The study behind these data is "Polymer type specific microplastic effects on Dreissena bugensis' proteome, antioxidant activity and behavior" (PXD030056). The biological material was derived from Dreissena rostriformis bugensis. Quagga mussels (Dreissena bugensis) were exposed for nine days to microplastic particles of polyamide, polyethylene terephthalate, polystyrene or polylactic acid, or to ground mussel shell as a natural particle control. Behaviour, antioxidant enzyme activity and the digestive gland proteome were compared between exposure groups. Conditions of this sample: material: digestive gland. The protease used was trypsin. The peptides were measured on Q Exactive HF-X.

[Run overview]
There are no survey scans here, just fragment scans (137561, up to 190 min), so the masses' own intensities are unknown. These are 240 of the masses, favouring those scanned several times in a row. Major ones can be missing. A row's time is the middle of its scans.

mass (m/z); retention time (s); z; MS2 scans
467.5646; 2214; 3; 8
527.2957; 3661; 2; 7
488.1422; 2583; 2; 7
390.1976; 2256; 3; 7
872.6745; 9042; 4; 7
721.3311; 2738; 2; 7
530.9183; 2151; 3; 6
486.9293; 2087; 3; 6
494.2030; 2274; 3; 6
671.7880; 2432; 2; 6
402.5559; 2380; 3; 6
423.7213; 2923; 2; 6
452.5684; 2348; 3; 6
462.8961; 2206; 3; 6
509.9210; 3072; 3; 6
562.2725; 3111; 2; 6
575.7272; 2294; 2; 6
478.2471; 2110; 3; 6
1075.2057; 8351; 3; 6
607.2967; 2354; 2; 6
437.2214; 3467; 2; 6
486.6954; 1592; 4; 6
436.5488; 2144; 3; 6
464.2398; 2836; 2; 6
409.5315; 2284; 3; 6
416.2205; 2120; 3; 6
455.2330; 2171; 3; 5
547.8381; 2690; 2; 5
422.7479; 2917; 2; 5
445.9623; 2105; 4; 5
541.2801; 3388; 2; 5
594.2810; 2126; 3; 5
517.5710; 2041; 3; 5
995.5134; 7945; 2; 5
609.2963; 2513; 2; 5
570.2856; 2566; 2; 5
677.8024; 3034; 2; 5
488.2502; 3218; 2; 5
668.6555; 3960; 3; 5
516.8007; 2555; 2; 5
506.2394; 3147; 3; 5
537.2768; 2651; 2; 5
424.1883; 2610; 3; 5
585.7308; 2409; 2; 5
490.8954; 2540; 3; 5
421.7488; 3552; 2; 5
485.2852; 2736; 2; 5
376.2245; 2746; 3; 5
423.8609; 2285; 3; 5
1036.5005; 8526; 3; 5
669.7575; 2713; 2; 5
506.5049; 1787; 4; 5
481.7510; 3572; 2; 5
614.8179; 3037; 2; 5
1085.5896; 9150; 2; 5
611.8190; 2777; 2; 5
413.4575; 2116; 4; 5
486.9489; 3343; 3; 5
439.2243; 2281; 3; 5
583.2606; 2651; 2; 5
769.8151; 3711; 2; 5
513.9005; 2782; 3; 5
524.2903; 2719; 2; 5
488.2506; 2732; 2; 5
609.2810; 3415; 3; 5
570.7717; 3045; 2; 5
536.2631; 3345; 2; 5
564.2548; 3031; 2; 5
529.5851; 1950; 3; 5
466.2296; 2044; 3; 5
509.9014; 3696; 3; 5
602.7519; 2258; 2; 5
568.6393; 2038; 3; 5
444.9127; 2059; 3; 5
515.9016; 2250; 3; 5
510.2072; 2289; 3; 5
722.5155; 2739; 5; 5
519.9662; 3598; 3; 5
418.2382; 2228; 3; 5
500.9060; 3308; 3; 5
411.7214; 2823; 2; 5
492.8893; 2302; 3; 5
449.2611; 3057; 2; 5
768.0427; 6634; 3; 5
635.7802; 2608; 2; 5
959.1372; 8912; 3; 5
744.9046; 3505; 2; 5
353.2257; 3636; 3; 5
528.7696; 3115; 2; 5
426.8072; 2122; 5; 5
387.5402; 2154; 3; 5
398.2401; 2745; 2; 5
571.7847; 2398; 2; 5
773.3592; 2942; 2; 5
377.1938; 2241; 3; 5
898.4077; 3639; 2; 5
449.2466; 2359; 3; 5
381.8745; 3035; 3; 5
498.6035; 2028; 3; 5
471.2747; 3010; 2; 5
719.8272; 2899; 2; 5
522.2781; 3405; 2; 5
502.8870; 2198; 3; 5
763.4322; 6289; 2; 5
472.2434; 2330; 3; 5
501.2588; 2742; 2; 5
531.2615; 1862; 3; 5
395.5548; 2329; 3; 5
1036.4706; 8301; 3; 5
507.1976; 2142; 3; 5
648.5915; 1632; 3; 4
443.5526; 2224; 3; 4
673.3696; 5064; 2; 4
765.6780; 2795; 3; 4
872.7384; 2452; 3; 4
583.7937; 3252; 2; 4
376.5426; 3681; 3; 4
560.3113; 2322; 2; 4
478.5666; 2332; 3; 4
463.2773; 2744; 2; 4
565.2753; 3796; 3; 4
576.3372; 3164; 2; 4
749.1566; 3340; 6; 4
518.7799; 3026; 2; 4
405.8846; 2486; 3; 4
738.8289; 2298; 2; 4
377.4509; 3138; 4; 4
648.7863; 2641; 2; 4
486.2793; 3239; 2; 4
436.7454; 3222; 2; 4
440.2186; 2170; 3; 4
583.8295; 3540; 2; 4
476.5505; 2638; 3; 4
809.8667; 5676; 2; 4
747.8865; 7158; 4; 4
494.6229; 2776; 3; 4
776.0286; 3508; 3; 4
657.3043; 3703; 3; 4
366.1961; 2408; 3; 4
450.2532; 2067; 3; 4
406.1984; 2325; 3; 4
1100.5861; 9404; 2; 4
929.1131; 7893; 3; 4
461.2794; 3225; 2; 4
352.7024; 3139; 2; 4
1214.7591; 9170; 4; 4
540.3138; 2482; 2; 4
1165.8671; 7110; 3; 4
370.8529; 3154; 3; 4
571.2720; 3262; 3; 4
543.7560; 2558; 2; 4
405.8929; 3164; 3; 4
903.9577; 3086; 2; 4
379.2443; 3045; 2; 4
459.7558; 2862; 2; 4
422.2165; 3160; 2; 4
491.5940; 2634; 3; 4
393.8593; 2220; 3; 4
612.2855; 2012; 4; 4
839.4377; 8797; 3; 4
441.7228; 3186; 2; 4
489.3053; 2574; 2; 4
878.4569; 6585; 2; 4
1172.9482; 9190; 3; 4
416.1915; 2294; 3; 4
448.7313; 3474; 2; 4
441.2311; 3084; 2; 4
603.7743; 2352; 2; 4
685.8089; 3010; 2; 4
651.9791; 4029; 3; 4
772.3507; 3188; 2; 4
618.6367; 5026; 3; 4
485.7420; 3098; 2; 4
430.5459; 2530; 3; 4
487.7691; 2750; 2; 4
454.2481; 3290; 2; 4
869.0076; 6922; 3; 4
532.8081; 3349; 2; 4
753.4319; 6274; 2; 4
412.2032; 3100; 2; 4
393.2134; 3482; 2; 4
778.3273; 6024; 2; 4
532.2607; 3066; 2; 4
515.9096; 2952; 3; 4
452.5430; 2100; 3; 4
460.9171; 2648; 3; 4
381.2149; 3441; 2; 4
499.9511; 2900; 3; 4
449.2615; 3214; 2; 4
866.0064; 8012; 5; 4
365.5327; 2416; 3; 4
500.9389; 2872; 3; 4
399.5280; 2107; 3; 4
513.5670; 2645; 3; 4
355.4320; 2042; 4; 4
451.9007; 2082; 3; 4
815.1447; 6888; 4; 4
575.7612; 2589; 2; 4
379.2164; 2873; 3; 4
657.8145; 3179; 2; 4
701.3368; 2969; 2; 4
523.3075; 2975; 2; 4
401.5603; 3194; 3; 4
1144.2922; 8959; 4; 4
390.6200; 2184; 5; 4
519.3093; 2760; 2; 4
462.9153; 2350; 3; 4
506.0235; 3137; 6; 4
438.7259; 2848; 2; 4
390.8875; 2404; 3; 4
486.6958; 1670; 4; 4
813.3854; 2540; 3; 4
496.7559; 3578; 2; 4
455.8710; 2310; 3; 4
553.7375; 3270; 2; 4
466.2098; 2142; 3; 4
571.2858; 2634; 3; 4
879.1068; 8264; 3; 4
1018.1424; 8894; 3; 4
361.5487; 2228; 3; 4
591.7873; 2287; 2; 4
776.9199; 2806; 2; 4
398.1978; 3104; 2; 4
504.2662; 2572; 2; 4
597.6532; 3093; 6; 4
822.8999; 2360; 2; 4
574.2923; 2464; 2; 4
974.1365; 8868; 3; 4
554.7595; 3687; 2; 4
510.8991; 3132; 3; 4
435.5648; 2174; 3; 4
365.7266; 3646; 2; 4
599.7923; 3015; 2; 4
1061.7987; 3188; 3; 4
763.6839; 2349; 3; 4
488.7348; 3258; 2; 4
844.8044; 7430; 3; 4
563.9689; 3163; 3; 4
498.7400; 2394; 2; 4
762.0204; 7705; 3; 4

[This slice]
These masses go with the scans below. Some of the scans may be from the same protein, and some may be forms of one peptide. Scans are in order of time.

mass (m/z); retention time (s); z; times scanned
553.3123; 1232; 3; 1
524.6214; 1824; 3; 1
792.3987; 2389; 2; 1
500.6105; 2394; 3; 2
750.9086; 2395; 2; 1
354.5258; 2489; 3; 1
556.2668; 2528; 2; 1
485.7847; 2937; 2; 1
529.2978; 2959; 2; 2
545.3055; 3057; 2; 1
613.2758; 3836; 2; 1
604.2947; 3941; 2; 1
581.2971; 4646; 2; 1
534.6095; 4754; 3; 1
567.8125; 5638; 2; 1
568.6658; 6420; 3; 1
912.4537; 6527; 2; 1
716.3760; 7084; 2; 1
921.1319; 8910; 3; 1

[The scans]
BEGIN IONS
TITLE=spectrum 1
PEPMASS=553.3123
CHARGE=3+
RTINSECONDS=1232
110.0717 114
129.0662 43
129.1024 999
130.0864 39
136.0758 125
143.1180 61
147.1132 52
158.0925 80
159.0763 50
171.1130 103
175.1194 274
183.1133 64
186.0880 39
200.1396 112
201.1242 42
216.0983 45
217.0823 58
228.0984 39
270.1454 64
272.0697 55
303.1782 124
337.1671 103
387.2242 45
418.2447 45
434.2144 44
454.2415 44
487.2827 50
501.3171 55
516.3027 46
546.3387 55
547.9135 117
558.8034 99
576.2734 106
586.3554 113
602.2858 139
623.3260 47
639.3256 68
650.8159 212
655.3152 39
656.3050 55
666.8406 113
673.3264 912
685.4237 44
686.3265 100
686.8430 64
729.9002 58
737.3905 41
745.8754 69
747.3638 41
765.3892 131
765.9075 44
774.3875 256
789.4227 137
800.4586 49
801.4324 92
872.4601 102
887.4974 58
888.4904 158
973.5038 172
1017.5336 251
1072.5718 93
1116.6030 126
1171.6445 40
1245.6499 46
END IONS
Peptide matches:
1. RASSIAVVAKPSGEQR selected as M+2 (90%)
Protein: RIIa domain-containing protein (DPMN_074189, A0A9D3YI53, Dreissena polymorpha)
Assigned peaks:
158.09: b3²⁺
175.12: y1
303.18: y2
337.17: y6²⁺
576.27: y5
655.32: y6-H2O
656.31: y6-NH3
673.33: y6
872.46: y8

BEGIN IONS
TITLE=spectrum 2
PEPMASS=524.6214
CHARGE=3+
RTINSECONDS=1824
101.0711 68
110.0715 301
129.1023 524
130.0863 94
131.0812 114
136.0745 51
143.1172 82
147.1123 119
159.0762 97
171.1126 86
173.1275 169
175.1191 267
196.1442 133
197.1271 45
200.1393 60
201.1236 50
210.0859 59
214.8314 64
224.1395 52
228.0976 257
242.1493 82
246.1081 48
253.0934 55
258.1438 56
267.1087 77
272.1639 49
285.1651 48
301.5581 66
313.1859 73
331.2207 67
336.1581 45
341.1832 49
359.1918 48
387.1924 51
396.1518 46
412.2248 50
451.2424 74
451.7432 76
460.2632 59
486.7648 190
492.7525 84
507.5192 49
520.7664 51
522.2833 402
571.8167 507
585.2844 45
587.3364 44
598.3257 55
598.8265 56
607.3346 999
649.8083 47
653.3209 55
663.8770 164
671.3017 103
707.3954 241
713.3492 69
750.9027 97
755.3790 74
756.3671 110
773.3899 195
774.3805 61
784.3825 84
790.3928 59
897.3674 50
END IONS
Peptide matches:
1. ASSIAVAAKPSE[Methyl]E[Methyl]QR (80%)
Protein: RIIa domain-containing protein (DPMN_074189, A0A9D3YI53, Dreissena polymorpha), if the peptide is right
Assigned peaks:
101.07: imm. Q
131.08: a2
143.12: internal-AV-CO
159.08: b2
171.11: internal-AV
173.13: internal-SI-CO
175.12: y1
200.14: internal-AK
201.12: internal-SI
228.10: b3-H2O
242.15: internal-AVA
246.11: b3
272.16: internal-SIA
313.19: internal-KPS
341.18: b4-H2O
359.19: b4
387.19: y6²⁺
412.22: b5-H2O
451.24: y7²⁺
451.74: y7²⁺ 13C
486.76: y8²⁺
522.28: y9²⁺
571.82: y10²⁺
598.33: y11-H2O²⁺
598.83: y11-NH3²⁺
607.33: y11²⁺
663.88: y12²⁺
707.40: y13²⁺
750.90: y14²⁺
755.38: y6-H2O
756.37: y6-NH3
773.39: y6

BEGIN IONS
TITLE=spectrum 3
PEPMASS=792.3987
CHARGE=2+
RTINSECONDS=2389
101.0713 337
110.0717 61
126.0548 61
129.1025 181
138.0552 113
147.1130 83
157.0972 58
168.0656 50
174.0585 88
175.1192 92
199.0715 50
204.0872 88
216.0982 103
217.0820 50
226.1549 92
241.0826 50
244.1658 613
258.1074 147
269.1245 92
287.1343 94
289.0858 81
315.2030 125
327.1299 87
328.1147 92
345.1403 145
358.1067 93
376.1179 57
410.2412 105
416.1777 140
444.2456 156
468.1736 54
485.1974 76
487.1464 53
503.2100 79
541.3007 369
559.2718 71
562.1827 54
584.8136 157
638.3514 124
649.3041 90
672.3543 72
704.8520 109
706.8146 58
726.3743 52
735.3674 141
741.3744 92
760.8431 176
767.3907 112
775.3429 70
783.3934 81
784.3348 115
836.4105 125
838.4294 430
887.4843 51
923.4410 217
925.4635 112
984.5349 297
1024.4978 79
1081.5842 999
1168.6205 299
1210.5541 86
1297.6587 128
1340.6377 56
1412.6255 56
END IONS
Peptide matches: no peptide assigned

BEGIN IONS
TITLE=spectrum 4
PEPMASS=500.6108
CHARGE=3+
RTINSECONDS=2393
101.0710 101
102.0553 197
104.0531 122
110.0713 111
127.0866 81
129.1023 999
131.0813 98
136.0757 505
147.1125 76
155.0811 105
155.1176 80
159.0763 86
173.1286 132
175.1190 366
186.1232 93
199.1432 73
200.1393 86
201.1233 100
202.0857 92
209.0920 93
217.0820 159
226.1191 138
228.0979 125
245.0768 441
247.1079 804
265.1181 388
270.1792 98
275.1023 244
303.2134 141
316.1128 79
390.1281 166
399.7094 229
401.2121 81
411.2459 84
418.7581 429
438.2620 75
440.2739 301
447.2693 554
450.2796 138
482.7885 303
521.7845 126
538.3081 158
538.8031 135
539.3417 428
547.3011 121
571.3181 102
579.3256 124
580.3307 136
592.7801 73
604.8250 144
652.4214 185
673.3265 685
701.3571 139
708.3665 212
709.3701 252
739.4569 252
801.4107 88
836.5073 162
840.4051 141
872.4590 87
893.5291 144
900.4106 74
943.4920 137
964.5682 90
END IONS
Peptide matches:
1. ASSIAVVAKPSGEQR (90%)
Protein: RIIa domain-containing protein (DPMN_074189, A0A9D3YI53, Dreissena polymorpha)
Assigned peaks:
101.07: imm. Q
102.06: imm. E
131.08: a2
159.08: b2
175.12: y1
228.10: b3-H2O
401.21: y7²⁺
571.32: y11²⁺
673.33: y6
872.46: y8

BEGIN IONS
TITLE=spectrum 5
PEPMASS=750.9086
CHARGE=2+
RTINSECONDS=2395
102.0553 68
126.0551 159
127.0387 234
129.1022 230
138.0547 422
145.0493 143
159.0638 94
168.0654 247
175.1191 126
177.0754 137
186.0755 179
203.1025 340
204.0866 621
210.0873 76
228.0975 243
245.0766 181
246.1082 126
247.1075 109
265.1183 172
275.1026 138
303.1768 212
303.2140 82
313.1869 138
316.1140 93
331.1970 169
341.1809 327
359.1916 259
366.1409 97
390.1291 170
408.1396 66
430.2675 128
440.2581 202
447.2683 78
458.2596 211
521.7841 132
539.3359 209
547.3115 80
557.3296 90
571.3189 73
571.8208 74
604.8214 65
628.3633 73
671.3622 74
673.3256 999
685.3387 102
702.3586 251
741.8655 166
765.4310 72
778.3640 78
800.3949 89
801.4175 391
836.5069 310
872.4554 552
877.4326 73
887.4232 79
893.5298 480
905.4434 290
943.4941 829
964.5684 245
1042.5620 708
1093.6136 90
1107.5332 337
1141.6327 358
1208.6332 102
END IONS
Peptide matches:
1. ASSIVAVAKPSGEQR selected as M+1 (75%)
Assigned peaks:
102.06: imm. E
175.12: y1
228.10: b3-H2O
246.11: b3
303.18: y2
313.19: internal-KPS
331.20: a4
341.18: b4-H2O
359.19: b4
430.27: a5
458.26: b5
521.78: y10²⁺
571.32: y11²⁺
571.82: y11²⁺ 13C
628.36: b7
673.33: y6
801.42: y7
872.46: y8
1042.56: y10
1141.63: y11

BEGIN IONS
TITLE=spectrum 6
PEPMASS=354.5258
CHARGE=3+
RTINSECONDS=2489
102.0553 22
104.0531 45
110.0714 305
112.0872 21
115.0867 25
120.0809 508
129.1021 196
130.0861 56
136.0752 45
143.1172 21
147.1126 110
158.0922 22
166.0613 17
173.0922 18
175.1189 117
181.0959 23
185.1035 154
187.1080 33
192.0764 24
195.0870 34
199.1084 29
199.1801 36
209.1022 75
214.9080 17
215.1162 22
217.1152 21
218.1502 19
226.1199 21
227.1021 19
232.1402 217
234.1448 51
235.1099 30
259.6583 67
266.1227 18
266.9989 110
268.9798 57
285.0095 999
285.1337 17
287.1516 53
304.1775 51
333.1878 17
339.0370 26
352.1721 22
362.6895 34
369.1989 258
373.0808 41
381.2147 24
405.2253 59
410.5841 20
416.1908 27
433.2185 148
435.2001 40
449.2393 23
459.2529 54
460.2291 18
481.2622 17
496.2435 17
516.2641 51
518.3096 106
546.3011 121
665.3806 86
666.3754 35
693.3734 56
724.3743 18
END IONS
Peptide matches:
1. FRELFHGR (99%)
Protein: Uncharacterized protein (DPMN_073249, A0A9D4HAM8, Dreissena polymorpha)
Assigned peaks:
102.06: imm. E
110.07: imm. H
112.09: imm. R-NH3
120.08: imm. F
158.09: y1-NH3
175.12: y1
185.10: y3²⁺
195.09: internal-HG
215.12: y2-NH3
217.12: b3²⁺
232.14: y2
285.13: internal-FH
287.15: b2-NH3
304.18: b2
352.17: y3-NH3
369.20: y3
405.23: a3
416.19: b3-NH3
433.22: b3
449.24: y7-NH3²⁺
516.26: y4
518.31: a4
546.30: b4
665.38: a5
693.37: b5

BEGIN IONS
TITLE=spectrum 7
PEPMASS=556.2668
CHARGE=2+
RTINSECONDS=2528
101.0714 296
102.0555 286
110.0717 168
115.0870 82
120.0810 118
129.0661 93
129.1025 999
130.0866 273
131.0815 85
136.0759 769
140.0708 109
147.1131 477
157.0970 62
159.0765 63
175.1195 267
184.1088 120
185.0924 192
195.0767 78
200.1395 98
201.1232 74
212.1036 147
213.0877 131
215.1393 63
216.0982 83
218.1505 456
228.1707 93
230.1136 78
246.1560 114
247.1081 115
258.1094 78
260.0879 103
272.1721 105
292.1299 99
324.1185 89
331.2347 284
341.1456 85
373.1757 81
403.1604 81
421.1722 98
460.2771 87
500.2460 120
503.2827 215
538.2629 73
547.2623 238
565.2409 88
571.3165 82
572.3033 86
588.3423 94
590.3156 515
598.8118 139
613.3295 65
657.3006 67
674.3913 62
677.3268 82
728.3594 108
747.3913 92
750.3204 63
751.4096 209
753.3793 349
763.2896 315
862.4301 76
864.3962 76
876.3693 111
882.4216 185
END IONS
Peptide matches:
1. QTEYSGDLAK (99%)
Protein: Coiled-coil domain-containing protein 81 (DPMN_044994, A0A9D4D481, Dreissena polymorpha)
Assigned peaks:
101.07: a1
102.06: imm. E
129.10: y1-H2O
130.09: y1-NH3
136.08: imm. Y
147.11: y1
200.14: y2-H2O
201.12: y2-NH3
212.10: b2-H2O
213.09: b2-NH3
218.15: y2
230.11: b2
260.09: internal-SGD
331.23: y3
341.15: b3-H2O
373.18: internal-SGDL
503.28: y5
547.26: precursor-H2O²⁺
572.30: y6-H2O
590.32: y6
753.38: y7
763.29: b7-H2O
876.37: b8-H2O
882.42: y8

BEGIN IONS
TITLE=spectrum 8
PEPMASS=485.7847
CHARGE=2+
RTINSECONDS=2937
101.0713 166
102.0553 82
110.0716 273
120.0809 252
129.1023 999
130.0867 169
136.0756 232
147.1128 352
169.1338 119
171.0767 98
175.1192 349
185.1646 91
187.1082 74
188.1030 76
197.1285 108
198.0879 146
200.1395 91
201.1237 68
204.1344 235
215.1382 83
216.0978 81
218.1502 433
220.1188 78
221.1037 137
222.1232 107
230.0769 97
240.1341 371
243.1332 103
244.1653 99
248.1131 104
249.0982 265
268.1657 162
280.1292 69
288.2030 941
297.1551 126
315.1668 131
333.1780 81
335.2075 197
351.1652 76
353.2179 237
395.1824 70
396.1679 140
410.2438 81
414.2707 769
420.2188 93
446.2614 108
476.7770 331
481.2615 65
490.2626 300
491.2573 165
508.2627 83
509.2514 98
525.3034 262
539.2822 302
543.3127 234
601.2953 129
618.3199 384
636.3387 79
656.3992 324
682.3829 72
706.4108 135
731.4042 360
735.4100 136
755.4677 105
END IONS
Peptide matches:
1. QSVIEPVAK (99%)
Protein: RIIa domain-containing protein (DPMN_074189, A0A9D3YI53, Dreissena polymorpha)
Assigned peaks:
101.07: a1
102.06: imm. E
129.10: y1-H2O
130.09: y1-NH3
147.11: y1
188.10: a2
198.09: b2-H2O
200.14: y2-H2O
201.12: y2-NH3
216.10: b2
218.15: y2
268.17: internal-PVA
297.16: b3-H2O
315.17: b3
410.24: b4-H2O
414.27: y4
476.78: precursor-H2O²⁺
525.30: y5-H2O
539.28: b5-H2O
543.31: y5
636.34: b6-H2O
656.40: y6
735.41: b7-H2O
755.47: y7

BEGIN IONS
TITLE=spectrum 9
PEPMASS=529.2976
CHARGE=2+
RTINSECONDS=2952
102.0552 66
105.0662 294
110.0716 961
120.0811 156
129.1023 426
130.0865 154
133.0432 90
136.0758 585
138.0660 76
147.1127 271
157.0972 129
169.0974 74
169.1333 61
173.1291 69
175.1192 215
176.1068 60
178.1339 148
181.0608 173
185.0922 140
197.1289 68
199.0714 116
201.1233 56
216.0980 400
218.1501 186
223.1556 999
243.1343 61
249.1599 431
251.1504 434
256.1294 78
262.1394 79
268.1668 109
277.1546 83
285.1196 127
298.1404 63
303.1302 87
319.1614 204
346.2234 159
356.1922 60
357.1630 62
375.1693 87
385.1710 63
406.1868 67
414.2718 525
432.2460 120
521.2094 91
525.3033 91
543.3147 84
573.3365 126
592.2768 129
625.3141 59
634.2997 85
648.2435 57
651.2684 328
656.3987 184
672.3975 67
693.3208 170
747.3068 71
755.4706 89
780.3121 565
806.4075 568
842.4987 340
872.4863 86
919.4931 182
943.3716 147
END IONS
Against scan 8, the neutral mass is about 87.03 Da heavier. Recurring here: that scan's y1, y2, y4, y5, y6 and y7. Moved by the same mass: that scan's b2 to 303.13 (b3 here).
Peptide matches:
1. SQSVIEPVAK (99%)
Protein: RIIa domain-containing protein (DPMN_074189, A0A9D3YI53, Dreissena polymorpha)
Assigned peaks:
102.06: imm. E
129.10: y1-H2O
130.09: y1-NH3
147.11: y1
199.07: b2-NH3
201.12: y2-NH3
216.10: b2
218.15: y2
268.17: internal-PVA
285.12: b3-H2O
303.13: b3
385.17: b4-NH3
414.27: y4
525.30: y5-H2O
543.31: y5
656.40: y6
755.47: y7
842.50: y8
Apparently also in the isolation window: HILTC[Carbamidomethyl]LGDK (2+), giving b2 251.15, y2 262.14, y3 319.16, y4 432.25, y5 592.28, b5 625.31, y6 693.32, y7 806.41, y8 919.49

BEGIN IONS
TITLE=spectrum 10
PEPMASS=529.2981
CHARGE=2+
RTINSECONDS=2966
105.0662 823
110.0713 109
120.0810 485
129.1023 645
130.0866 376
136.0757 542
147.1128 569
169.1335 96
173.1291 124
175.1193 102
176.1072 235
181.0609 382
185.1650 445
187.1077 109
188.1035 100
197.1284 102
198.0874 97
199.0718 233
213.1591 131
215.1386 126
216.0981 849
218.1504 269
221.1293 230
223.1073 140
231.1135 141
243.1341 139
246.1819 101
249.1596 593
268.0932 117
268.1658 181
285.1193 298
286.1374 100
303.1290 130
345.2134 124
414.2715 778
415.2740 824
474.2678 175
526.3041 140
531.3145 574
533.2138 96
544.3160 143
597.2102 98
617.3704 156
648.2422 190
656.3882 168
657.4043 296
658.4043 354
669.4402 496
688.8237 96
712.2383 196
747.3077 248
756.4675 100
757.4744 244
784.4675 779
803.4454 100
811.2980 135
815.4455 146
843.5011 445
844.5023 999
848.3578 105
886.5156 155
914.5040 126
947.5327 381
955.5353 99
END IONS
Same precursor as scan 9 and at about the same time. The peaks in common include scan 9's b2, b3, y1, y2 and y4.
Peptide matches:
1. SQSVIEPVAK (99%)
Protein: RIIa domain-containing protein (DPMN_074189, A0A9D3YI53, Dreissena polymorpha)
Assigned peaks:
129.10: y1-H2O
130.09: y1-NH3
147.11: y1
188.10: a2
198.09: b2-H2O
199.07: b2-NH3
216.10: b2
218.15: y2
268.17: internal-PVA
285.12: b3-H2O
303.13: b3
414.27: y4

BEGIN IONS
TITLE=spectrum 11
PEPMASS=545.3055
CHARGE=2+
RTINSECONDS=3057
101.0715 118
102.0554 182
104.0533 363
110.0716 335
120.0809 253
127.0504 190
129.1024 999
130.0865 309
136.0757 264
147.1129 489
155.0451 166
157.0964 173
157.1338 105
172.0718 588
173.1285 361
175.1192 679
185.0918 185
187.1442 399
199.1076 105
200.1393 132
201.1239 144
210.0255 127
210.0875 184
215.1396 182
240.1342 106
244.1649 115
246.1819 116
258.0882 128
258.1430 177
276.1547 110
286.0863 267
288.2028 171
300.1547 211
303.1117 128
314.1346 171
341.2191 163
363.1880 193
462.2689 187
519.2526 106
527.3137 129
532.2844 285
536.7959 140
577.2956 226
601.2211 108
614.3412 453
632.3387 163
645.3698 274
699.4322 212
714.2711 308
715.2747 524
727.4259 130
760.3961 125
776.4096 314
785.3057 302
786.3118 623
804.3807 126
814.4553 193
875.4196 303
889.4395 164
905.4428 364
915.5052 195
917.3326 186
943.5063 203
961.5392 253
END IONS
Peptide matches:
1. RPVFNISEK (98%)
Protein: Coiled-coil domain-containing protein 81 (DPMN_044994, A0A9D4D481, Dreissena polymorpha)
Assigned peaks:
102.06: imm. E
120.08: imm. F
129.10: y1-H2O
130.09: y1-NH3
147.11: y1
258.14: y2-H2O
276.15: y2
363.19: y3
536.80: precursor-NH3²⁺
614.34: b5
699.43: a6
727.43: b6
814.46: b7
915.51: a8
943.51: b8

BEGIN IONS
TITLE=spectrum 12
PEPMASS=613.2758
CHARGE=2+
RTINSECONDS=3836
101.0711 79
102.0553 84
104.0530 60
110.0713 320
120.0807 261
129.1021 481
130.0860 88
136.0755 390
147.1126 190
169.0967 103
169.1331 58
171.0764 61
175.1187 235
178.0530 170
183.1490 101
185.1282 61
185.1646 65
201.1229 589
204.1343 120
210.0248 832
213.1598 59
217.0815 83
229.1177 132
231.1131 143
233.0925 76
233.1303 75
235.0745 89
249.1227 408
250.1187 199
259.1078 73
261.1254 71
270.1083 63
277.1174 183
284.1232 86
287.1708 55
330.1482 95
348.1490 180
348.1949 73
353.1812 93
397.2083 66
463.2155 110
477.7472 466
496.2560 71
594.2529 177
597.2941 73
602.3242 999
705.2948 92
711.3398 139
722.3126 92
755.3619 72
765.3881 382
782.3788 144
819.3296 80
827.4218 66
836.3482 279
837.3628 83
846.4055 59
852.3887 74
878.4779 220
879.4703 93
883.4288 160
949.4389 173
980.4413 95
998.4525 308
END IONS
Peptide matches:
1. EFINQMDGSGK (90%)
Protein: Coiled-coil domain-containing protein 81 (DPMN_044994, A0A9D4D481, Dreissena polymorpha)
Assigned peaks:
101.07: imm. Q
102.06: a1
104.05: imm. M
120.08: imm. F
129.10: y1-H2O
130.09: y1-NH3
147.11: y1
204.13: y2
249.12: a2
259.11: b2-H2O
277.12: b2
463.22: y5
594.25: y6
722.31: y7
819.33: y8-NH3
836.35: y8
949.44: y9

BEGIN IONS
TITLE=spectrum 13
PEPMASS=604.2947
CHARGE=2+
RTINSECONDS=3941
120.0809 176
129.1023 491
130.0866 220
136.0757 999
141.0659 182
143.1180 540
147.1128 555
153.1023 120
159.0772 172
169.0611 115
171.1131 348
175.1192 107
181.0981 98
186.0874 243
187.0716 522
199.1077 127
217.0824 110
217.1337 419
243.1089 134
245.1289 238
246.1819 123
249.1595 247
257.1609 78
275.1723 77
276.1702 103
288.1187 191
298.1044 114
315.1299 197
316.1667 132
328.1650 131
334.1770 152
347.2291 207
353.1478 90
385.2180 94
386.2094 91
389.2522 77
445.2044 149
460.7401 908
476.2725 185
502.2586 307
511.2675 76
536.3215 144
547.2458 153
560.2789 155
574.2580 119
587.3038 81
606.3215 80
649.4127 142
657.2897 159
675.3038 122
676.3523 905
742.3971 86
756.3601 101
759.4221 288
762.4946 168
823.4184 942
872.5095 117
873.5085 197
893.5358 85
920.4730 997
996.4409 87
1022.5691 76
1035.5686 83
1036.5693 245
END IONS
Peptide matches:
1. ADTPFAEETVK (99%)
Protein: RIIa domain-containing protein (DPMN_074189, A0A9D3YI53, Dreissena polymorpha)
Assigned peaks:
120.08: imm. F
129.10: y1-H2O
130.09: y1-NH3
147.11: y1
159.08: a2
169.06: b2-H2O
171.11: internal-TP-CO
181.10: internal-TP-H2O
187.07: b2
199.11: internal-TP
217.08: internal-DT
217.13: internal-PF-CO
245.13: internal-PF
246.18: y2
288.12: b3
316.17: internal-PFA
347.23: y3
460.74: y8²⁺
476.27: y4
502.26: y9-H2O²⁺
511.27: y9²⁺
587.30: y5-H2O
675.30: internal-PFAEET
676.35: y6
823.42: y7
920.47: y8
Apparently also in the isolation window: ANEMLLFNKK (2+), giving b2 186.09, b3 315.13, y3 389.25, y4 536.32, y8 1022.57

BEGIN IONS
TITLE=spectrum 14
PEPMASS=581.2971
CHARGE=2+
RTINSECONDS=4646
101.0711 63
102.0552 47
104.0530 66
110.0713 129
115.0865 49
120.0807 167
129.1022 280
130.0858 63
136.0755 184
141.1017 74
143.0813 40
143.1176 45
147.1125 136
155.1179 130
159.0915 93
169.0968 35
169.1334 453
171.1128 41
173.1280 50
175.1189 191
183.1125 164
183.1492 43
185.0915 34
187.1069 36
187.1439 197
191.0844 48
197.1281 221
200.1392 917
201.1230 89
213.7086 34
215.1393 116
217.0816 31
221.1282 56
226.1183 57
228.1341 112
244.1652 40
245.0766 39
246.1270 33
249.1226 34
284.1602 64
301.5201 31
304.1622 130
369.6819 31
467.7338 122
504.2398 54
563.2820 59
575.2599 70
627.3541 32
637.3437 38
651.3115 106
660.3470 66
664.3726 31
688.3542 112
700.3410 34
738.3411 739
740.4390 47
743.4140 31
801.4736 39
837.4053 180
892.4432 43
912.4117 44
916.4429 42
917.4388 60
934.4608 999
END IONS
Peptide matches:
1. NIPVSFAEER (99%)
Protein: Coiled-coil domain-containing protein 81 (DPMN_044994, A0A9D4D481, Dreissena polymorpha)
Assigned peaks:
102.06: imm. E
120.08: imm. F
169.10: internal-VS-H2O
169.13: internal-PV-CO
175.12: y1
187.11: internal-VS
197.13: internal-PV
200.14: a2
228.13: b2
284.16: internal-PVS
304.16: y2
467.73: y8²⁺
504.24: y4
651.31: y5
738.34: y6
837.41: y7
916.44: y8-H2O
917.44: y8-NH3
934.46: y8

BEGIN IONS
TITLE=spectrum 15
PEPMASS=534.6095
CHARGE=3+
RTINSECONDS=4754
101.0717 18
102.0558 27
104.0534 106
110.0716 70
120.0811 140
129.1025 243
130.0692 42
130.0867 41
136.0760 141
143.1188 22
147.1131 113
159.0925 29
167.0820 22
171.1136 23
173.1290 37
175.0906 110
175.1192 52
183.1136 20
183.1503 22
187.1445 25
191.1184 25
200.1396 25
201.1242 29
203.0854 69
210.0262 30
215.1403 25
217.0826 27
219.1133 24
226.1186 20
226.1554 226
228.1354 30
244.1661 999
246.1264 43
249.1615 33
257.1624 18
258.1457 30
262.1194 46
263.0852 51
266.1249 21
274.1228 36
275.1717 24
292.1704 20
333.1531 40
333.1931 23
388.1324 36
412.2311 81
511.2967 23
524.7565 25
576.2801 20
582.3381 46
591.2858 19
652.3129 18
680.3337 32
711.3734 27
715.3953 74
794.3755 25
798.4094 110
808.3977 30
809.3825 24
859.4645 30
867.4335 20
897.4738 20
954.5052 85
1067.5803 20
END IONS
Peptide matches:
1. MAAFNLGVSEAVHQK (99%)
Protein: Coiled-coil domain-containing protein 81 (DPMN_044994, A0A9D4D481, Dreissena polymorpha)
Assigned peaks:
101.07: imm. Q
102.06: imm. E
104.05: imm. M
110.07: imm. H
120.08: imm. F
129.10: y1-H2O
130.09: y1-NH3
147.11: y1
175.09: a2
203.09: b2
246.13: a3
257.16: y2-H2O
258.15: y2-NH3
274.12: b3
275.17: y2
412.23: y3
511.30: y4
582.34: y5
711.37: y6
798.41: y7
897.47: y8
954.51: y9
1067.58: y10

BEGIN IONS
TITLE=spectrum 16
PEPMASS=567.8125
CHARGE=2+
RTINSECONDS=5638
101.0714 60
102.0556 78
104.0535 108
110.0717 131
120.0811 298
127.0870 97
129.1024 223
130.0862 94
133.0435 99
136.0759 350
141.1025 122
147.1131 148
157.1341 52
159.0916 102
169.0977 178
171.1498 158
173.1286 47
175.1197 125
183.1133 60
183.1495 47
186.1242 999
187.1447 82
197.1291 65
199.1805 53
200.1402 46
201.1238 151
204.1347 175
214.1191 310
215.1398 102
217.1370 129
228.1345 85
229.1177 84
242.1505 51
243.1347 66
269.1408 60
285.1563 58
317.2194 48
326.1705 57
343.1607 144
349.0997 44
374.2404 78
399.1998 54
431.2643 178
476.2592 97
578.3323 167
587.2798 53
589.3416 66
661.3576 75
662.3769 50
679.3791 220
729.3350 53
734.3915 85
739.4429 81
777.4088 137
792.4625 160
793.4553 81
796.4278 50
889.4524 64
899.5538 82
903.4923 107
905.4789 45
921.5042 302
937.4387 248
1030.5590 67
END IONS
Peptide matches:
1. NVELTFGGIGK (99%)
Protein: Coiled-coil domain-containing protein 81 (DPMN_044994, A0A9D4D481, Dreissena polymorpha)
Assigned peaks:
102.06: imm. E
120.08: imm. F
129.10: y1-H2O
130.09: y1-NH3
147.11: y1
186.12: a2
187.14: internal-LT-CO
197.13: internal-LT-H2O
201.12: internal-VE-CO
204.13: y2
214.12: b2
215.14: internal-LT
228.13: internal-GGI
229.12: internal-VE
243.13: internal-EL
285.16: internal-GGIG
317.22: y3
343.16: b3
374.24: y4
431.26: y5
578.33: y6
679.38: y7
792.46: y8
903.49: y9-H2O
921.50: y9

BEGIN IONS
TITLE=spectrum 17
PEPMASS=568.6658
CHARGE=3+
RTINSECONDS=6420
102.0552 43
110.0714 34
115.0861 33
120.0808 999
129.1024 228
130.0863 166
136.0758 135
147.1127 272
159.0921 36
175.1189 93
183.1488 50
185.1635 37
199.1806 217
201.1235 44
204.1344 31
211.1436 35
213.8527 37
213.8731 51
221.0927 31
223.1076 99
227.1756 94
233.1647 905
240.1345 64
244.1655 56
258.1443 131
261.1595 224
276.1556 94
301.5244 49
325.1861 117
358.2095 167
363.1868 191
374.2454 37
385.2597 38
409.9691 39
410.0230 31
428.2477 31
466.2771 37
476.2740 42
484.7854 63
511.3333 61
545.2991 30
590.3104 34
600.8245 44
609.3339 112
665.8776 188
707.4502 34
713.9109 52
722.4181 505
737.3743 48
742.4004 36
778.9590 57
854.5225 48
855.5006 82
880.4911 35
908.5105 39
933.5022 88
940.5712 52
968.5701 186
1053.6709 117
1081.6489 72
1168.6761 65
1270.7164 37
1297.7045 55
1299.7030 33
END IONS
Compared with scan 11, the neutral mass is about 614.38 Da heavier. The peaks in common include scan 11's y1, y2 and y3.
Peptide matches:
1. FILIQRPVFNISEK (99%)
Protein: Coiled-coil domain-containing protein 81 (DPMN_044994, A0A9D4D481, Dreissena polymorpha)
Assigned peaks:
102.06: imm. E
120.08: imm. F
129.10: y1-H2O
130.09: y1-NH3
147.11: y1
199.18: internal-IL-CO
201.12: internal-IS
227.18: internal-IL
233.16: a2
258.14: y2-H2O
261.16: b2
276.16: y2
363.19: y3
374.25: b3
476.27: y4
511.33: internal-LIQR
545.30: y9²⁺
590.31: y5
600.82: y10-NH3²⁺
609.33: y10²⁺
665.88: y11²⁺
713.91: y12-NH3²⁺
722.42: y12²⁺
737.37: y6
778.96: y13²⁺
933.50: y8

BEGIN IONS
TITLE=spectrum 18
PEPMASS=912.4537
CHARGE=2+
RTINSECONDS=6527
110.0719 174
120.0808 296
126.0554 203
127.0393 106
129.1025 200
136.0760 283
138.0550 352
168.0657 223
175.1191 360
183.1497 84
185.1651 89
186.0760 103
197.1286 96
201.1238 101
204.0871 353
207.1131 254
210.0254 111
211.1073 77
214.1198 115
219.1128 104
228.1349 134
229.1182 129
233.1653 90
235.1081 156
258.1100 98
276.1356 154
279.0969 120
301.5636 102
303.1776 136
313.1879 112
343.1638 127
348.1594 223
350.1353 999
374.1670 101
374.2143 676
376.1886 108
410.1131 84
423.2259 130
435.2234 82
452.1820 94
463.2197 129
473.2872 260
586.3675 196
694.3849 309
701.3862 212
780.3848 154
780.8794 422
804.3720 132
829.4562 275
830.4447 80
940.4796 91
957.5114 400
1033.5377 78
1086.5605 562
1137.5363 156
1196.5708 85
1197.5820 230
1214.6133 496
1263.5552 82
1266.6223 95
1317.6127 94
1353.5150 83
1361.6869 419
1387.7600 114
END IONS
Peptide matches:
1. AYDLFQEQQDLVAQR (99%)
Protein: Coiled-coil domain-containing protein 81 (DPMN_044994, A0A9D4D481, Dreissena polymorpha)
Assigned peaks:
120.08: imm. F
136.08: imm. Y
175.12: y1
201.12: internal-DL-CO
207.11: a2
229.12: internal-DL
235.11: b2
258.11: internal-QE
276.14: internal-FQ
279.10: internal-YD
303.18: y2
350.14: b3
374.21: y3
376.19: internal-DLF
435.22: a4
463.22: b4
473.29: y4
586.37: y5
829.46: y7
940.48: y8-NH3
957.51: y8
1086.56: y9
1197.58: y10-NH3
1214.61: y10
1361.69: y11

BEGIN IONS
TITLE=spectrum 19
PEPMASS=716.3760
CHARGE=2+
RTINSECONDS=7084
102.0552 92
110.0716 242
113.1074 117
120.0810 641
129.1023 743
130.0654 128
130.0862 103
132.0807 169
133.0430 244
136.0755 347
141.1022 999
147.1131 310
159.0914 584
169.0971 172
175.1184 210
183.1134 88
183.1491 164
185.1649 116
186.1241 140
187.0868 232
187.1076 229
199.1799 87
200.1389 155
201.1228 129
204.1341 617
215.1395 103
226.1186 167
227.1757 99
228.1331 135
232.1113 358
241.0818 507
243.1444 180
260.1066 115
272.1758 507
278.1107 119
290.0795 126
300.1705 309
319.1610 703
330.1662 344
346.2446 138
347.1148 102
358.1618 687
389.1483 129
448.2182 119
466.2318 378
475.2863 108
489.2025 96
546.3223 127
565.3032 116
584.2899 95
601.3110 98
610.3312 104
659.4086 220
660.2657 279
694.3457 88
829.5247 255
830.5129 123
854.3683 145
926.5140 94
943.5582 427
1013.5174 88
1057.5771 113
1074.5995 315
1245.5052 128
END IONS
Peptide matches:
1. [Acetyl]-TDVMNGILAEAKK (99%)
Protein: Coiled-coil domain-containing protein 81 (DPMN_044994, A0A9D4D481, Dreissena polymorpha)
Assigned peaks:
102.06: imm. E
129.10: y1-H2O
130.09: y1-NH3
147.11: y1
241.08: b2-H2O
330.17: a3
346.24: y3
358.16: b3
475.29: y4
489.20: b4
546.32: y5
659.41: y6
660.27: b6
943.56: y9
1057.58: y10-NH3
1074.60: y10

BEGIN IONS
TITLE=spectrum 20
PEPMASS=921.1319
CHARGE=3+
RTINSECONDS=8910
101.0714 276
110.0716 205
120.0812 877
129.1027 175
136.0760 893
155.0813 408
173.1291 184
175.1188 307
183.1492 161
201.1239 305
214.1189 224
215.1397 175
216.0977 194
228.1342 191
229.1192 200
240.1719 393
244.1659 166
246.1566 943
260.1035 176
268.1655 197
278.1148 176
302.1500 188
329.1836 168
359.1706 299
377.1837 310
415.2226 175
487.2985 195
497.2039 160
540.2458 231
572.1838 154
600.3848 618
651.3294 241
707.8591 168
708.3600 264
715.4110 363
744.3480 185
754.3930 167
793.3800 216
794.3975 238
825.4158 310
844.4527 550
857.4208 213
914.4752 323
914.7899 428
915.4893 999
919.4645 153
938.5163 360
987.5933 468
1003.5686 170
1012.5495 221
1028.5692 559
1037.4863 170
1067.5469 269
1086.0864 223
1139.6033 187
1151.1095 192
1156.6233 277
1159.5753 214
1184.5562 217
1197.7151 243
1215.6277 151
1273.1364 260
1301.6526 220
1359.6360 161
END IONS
Peptide matches:
1. QSDEEFLERLEQVQLAEDLAIQR selected as M+2 (55%)
2. QSDEEFLERLEQ[Deamidated]VQLAEDLAIQR selected as M+1 (35%)
3. Q[Deamidated]SDEEFLERLEQVQLAEDLAIQR selected as M+1 (5%)
Protein: Coiled-coil domain-containing protein 81 (DPMN_044994, A0A9D4D481, Dreissena polymorpha)
Assigned peaks for the leading candidate:
101.07: a1
120.08: imm. F
175.12: y1
201.12: internal-DL-CO
216.10: b2
228.13: internal-QV
229.12: internal-DL
487.30: y4
572.18: b5-NH3
600.38: y5
715.41: y6
744.35: b12-NH3²⁺
793.38: b13-H2O²⁺
844.45: y7
857.42: b14-H2O²⁺
914.48: precursor-H2O³⁺
914.79: precursor-NH3³⁺
915.49: y8
1003.57: y17-H2O²⁺
1012.55: y17²⁺
1028.57: y9
1086.09: y18²⁺
1139.60: y10-NH3
1156.62: y10

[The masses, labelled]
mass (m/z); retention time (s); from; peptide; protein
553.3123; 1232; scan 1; RASSIAVVAKPSGEQR selected as M+2; RIIa domain-containing protein (A0A9D3YI53)
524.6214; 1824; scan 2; ASSIAVAAKPSE[Methyl]E[Methyl]QR (uncertain); RIIa domain-containing protein (A0A9D3YI53), if the peptide is right
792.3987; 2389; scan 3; unlabelled; -
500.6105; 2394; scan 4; ASSIAVVAKPSGEQR; RIIa domain-containing protein (A0A9D3YI53)
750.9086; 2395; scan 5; ASSIVAVAKPSGEQR selected as M+1 (uncertain); -
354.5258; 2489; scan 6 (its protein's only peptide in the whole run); FRELFHGR; Uncharacterized protein (A0A9D4HAM8) (rests on one peptide)
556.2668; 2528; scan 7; QTEYSGDLAK; Coiled-coil domain-containing protein 81 (A0A9D4D481)
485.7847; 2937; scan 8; QSVIEPVAK; RIIa domain-containing protein (A0A9D3YI53)
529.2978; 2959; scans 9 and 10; SQSVIEPVAK; RIIa domain-containing protein (A0A9D3YI53)
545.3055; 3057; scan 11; RPVFNISEK; Coiled-coil domain-containing protein 81 (A0A9D4D481)
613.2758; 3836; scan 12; EFINQMDGSGK; Coiled-coil domain-containing protein 81 (A0A9D4D481)
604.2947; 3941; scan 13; ADTPFAEETVK; RIIa domain-containing protein (A0A9D3YI53)
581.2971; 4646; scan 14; NIPVSFAEER; Coiled-coil domain-containing protein 81 (A0A9D4D481)
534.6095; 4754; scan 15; MAAFNLGVSEAVHQK; Coiled-coil domain-containing protein 81 (A0A9D4D481)
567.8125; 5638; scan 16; NVELTFGGIGK; Coiled-coil domain-containing protein 81 (A0A9D4D481)
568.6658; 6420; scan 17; FILIQRPVFNISEK; Coiled-coil domain-containing protein 81 (A0A9D4D481)
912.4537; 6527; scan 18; AYDLFQEQQDLVAQR; Coiled-coil domain-containing protein 81 (A0A9D4D481)
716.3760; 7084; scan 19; [Acetyl]-TDVMNGILAEAKK; Coiled-coil domain-containing protein 81 (A0A9D4D481)
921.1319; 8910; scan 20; QSDEEFLERLEQVQLAEDLAIQR selected as M+2 (uncertain); Coiled-coil domain-containing protein 81 (A0A9D4D481)

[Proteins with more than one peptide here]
- Scans 1, 4, 8, 9, 10 and 13: 5 peptides of RIIa domain-containing protein (DPMN_074189, A0A9D3YI53, Dreissena polymorpha). These scans cover residues 381-396, 566-575 and 676-686 of its 1434 residues. Scan 2 may belong here too.
- Scans 7, 11, 12, 14, 15, 16, 17, 18, 19 and 20: 10 peptides of Coiled-coil domain-containing protein 81 (DPMN_044994, A0A9D4D481, Dreissena polymorpha). These scans cover residues 2-14, 72-85, 144-154, 169-179, 487-496, 536-550, 577-586, 599-621 and 677-691 of its 803 residues.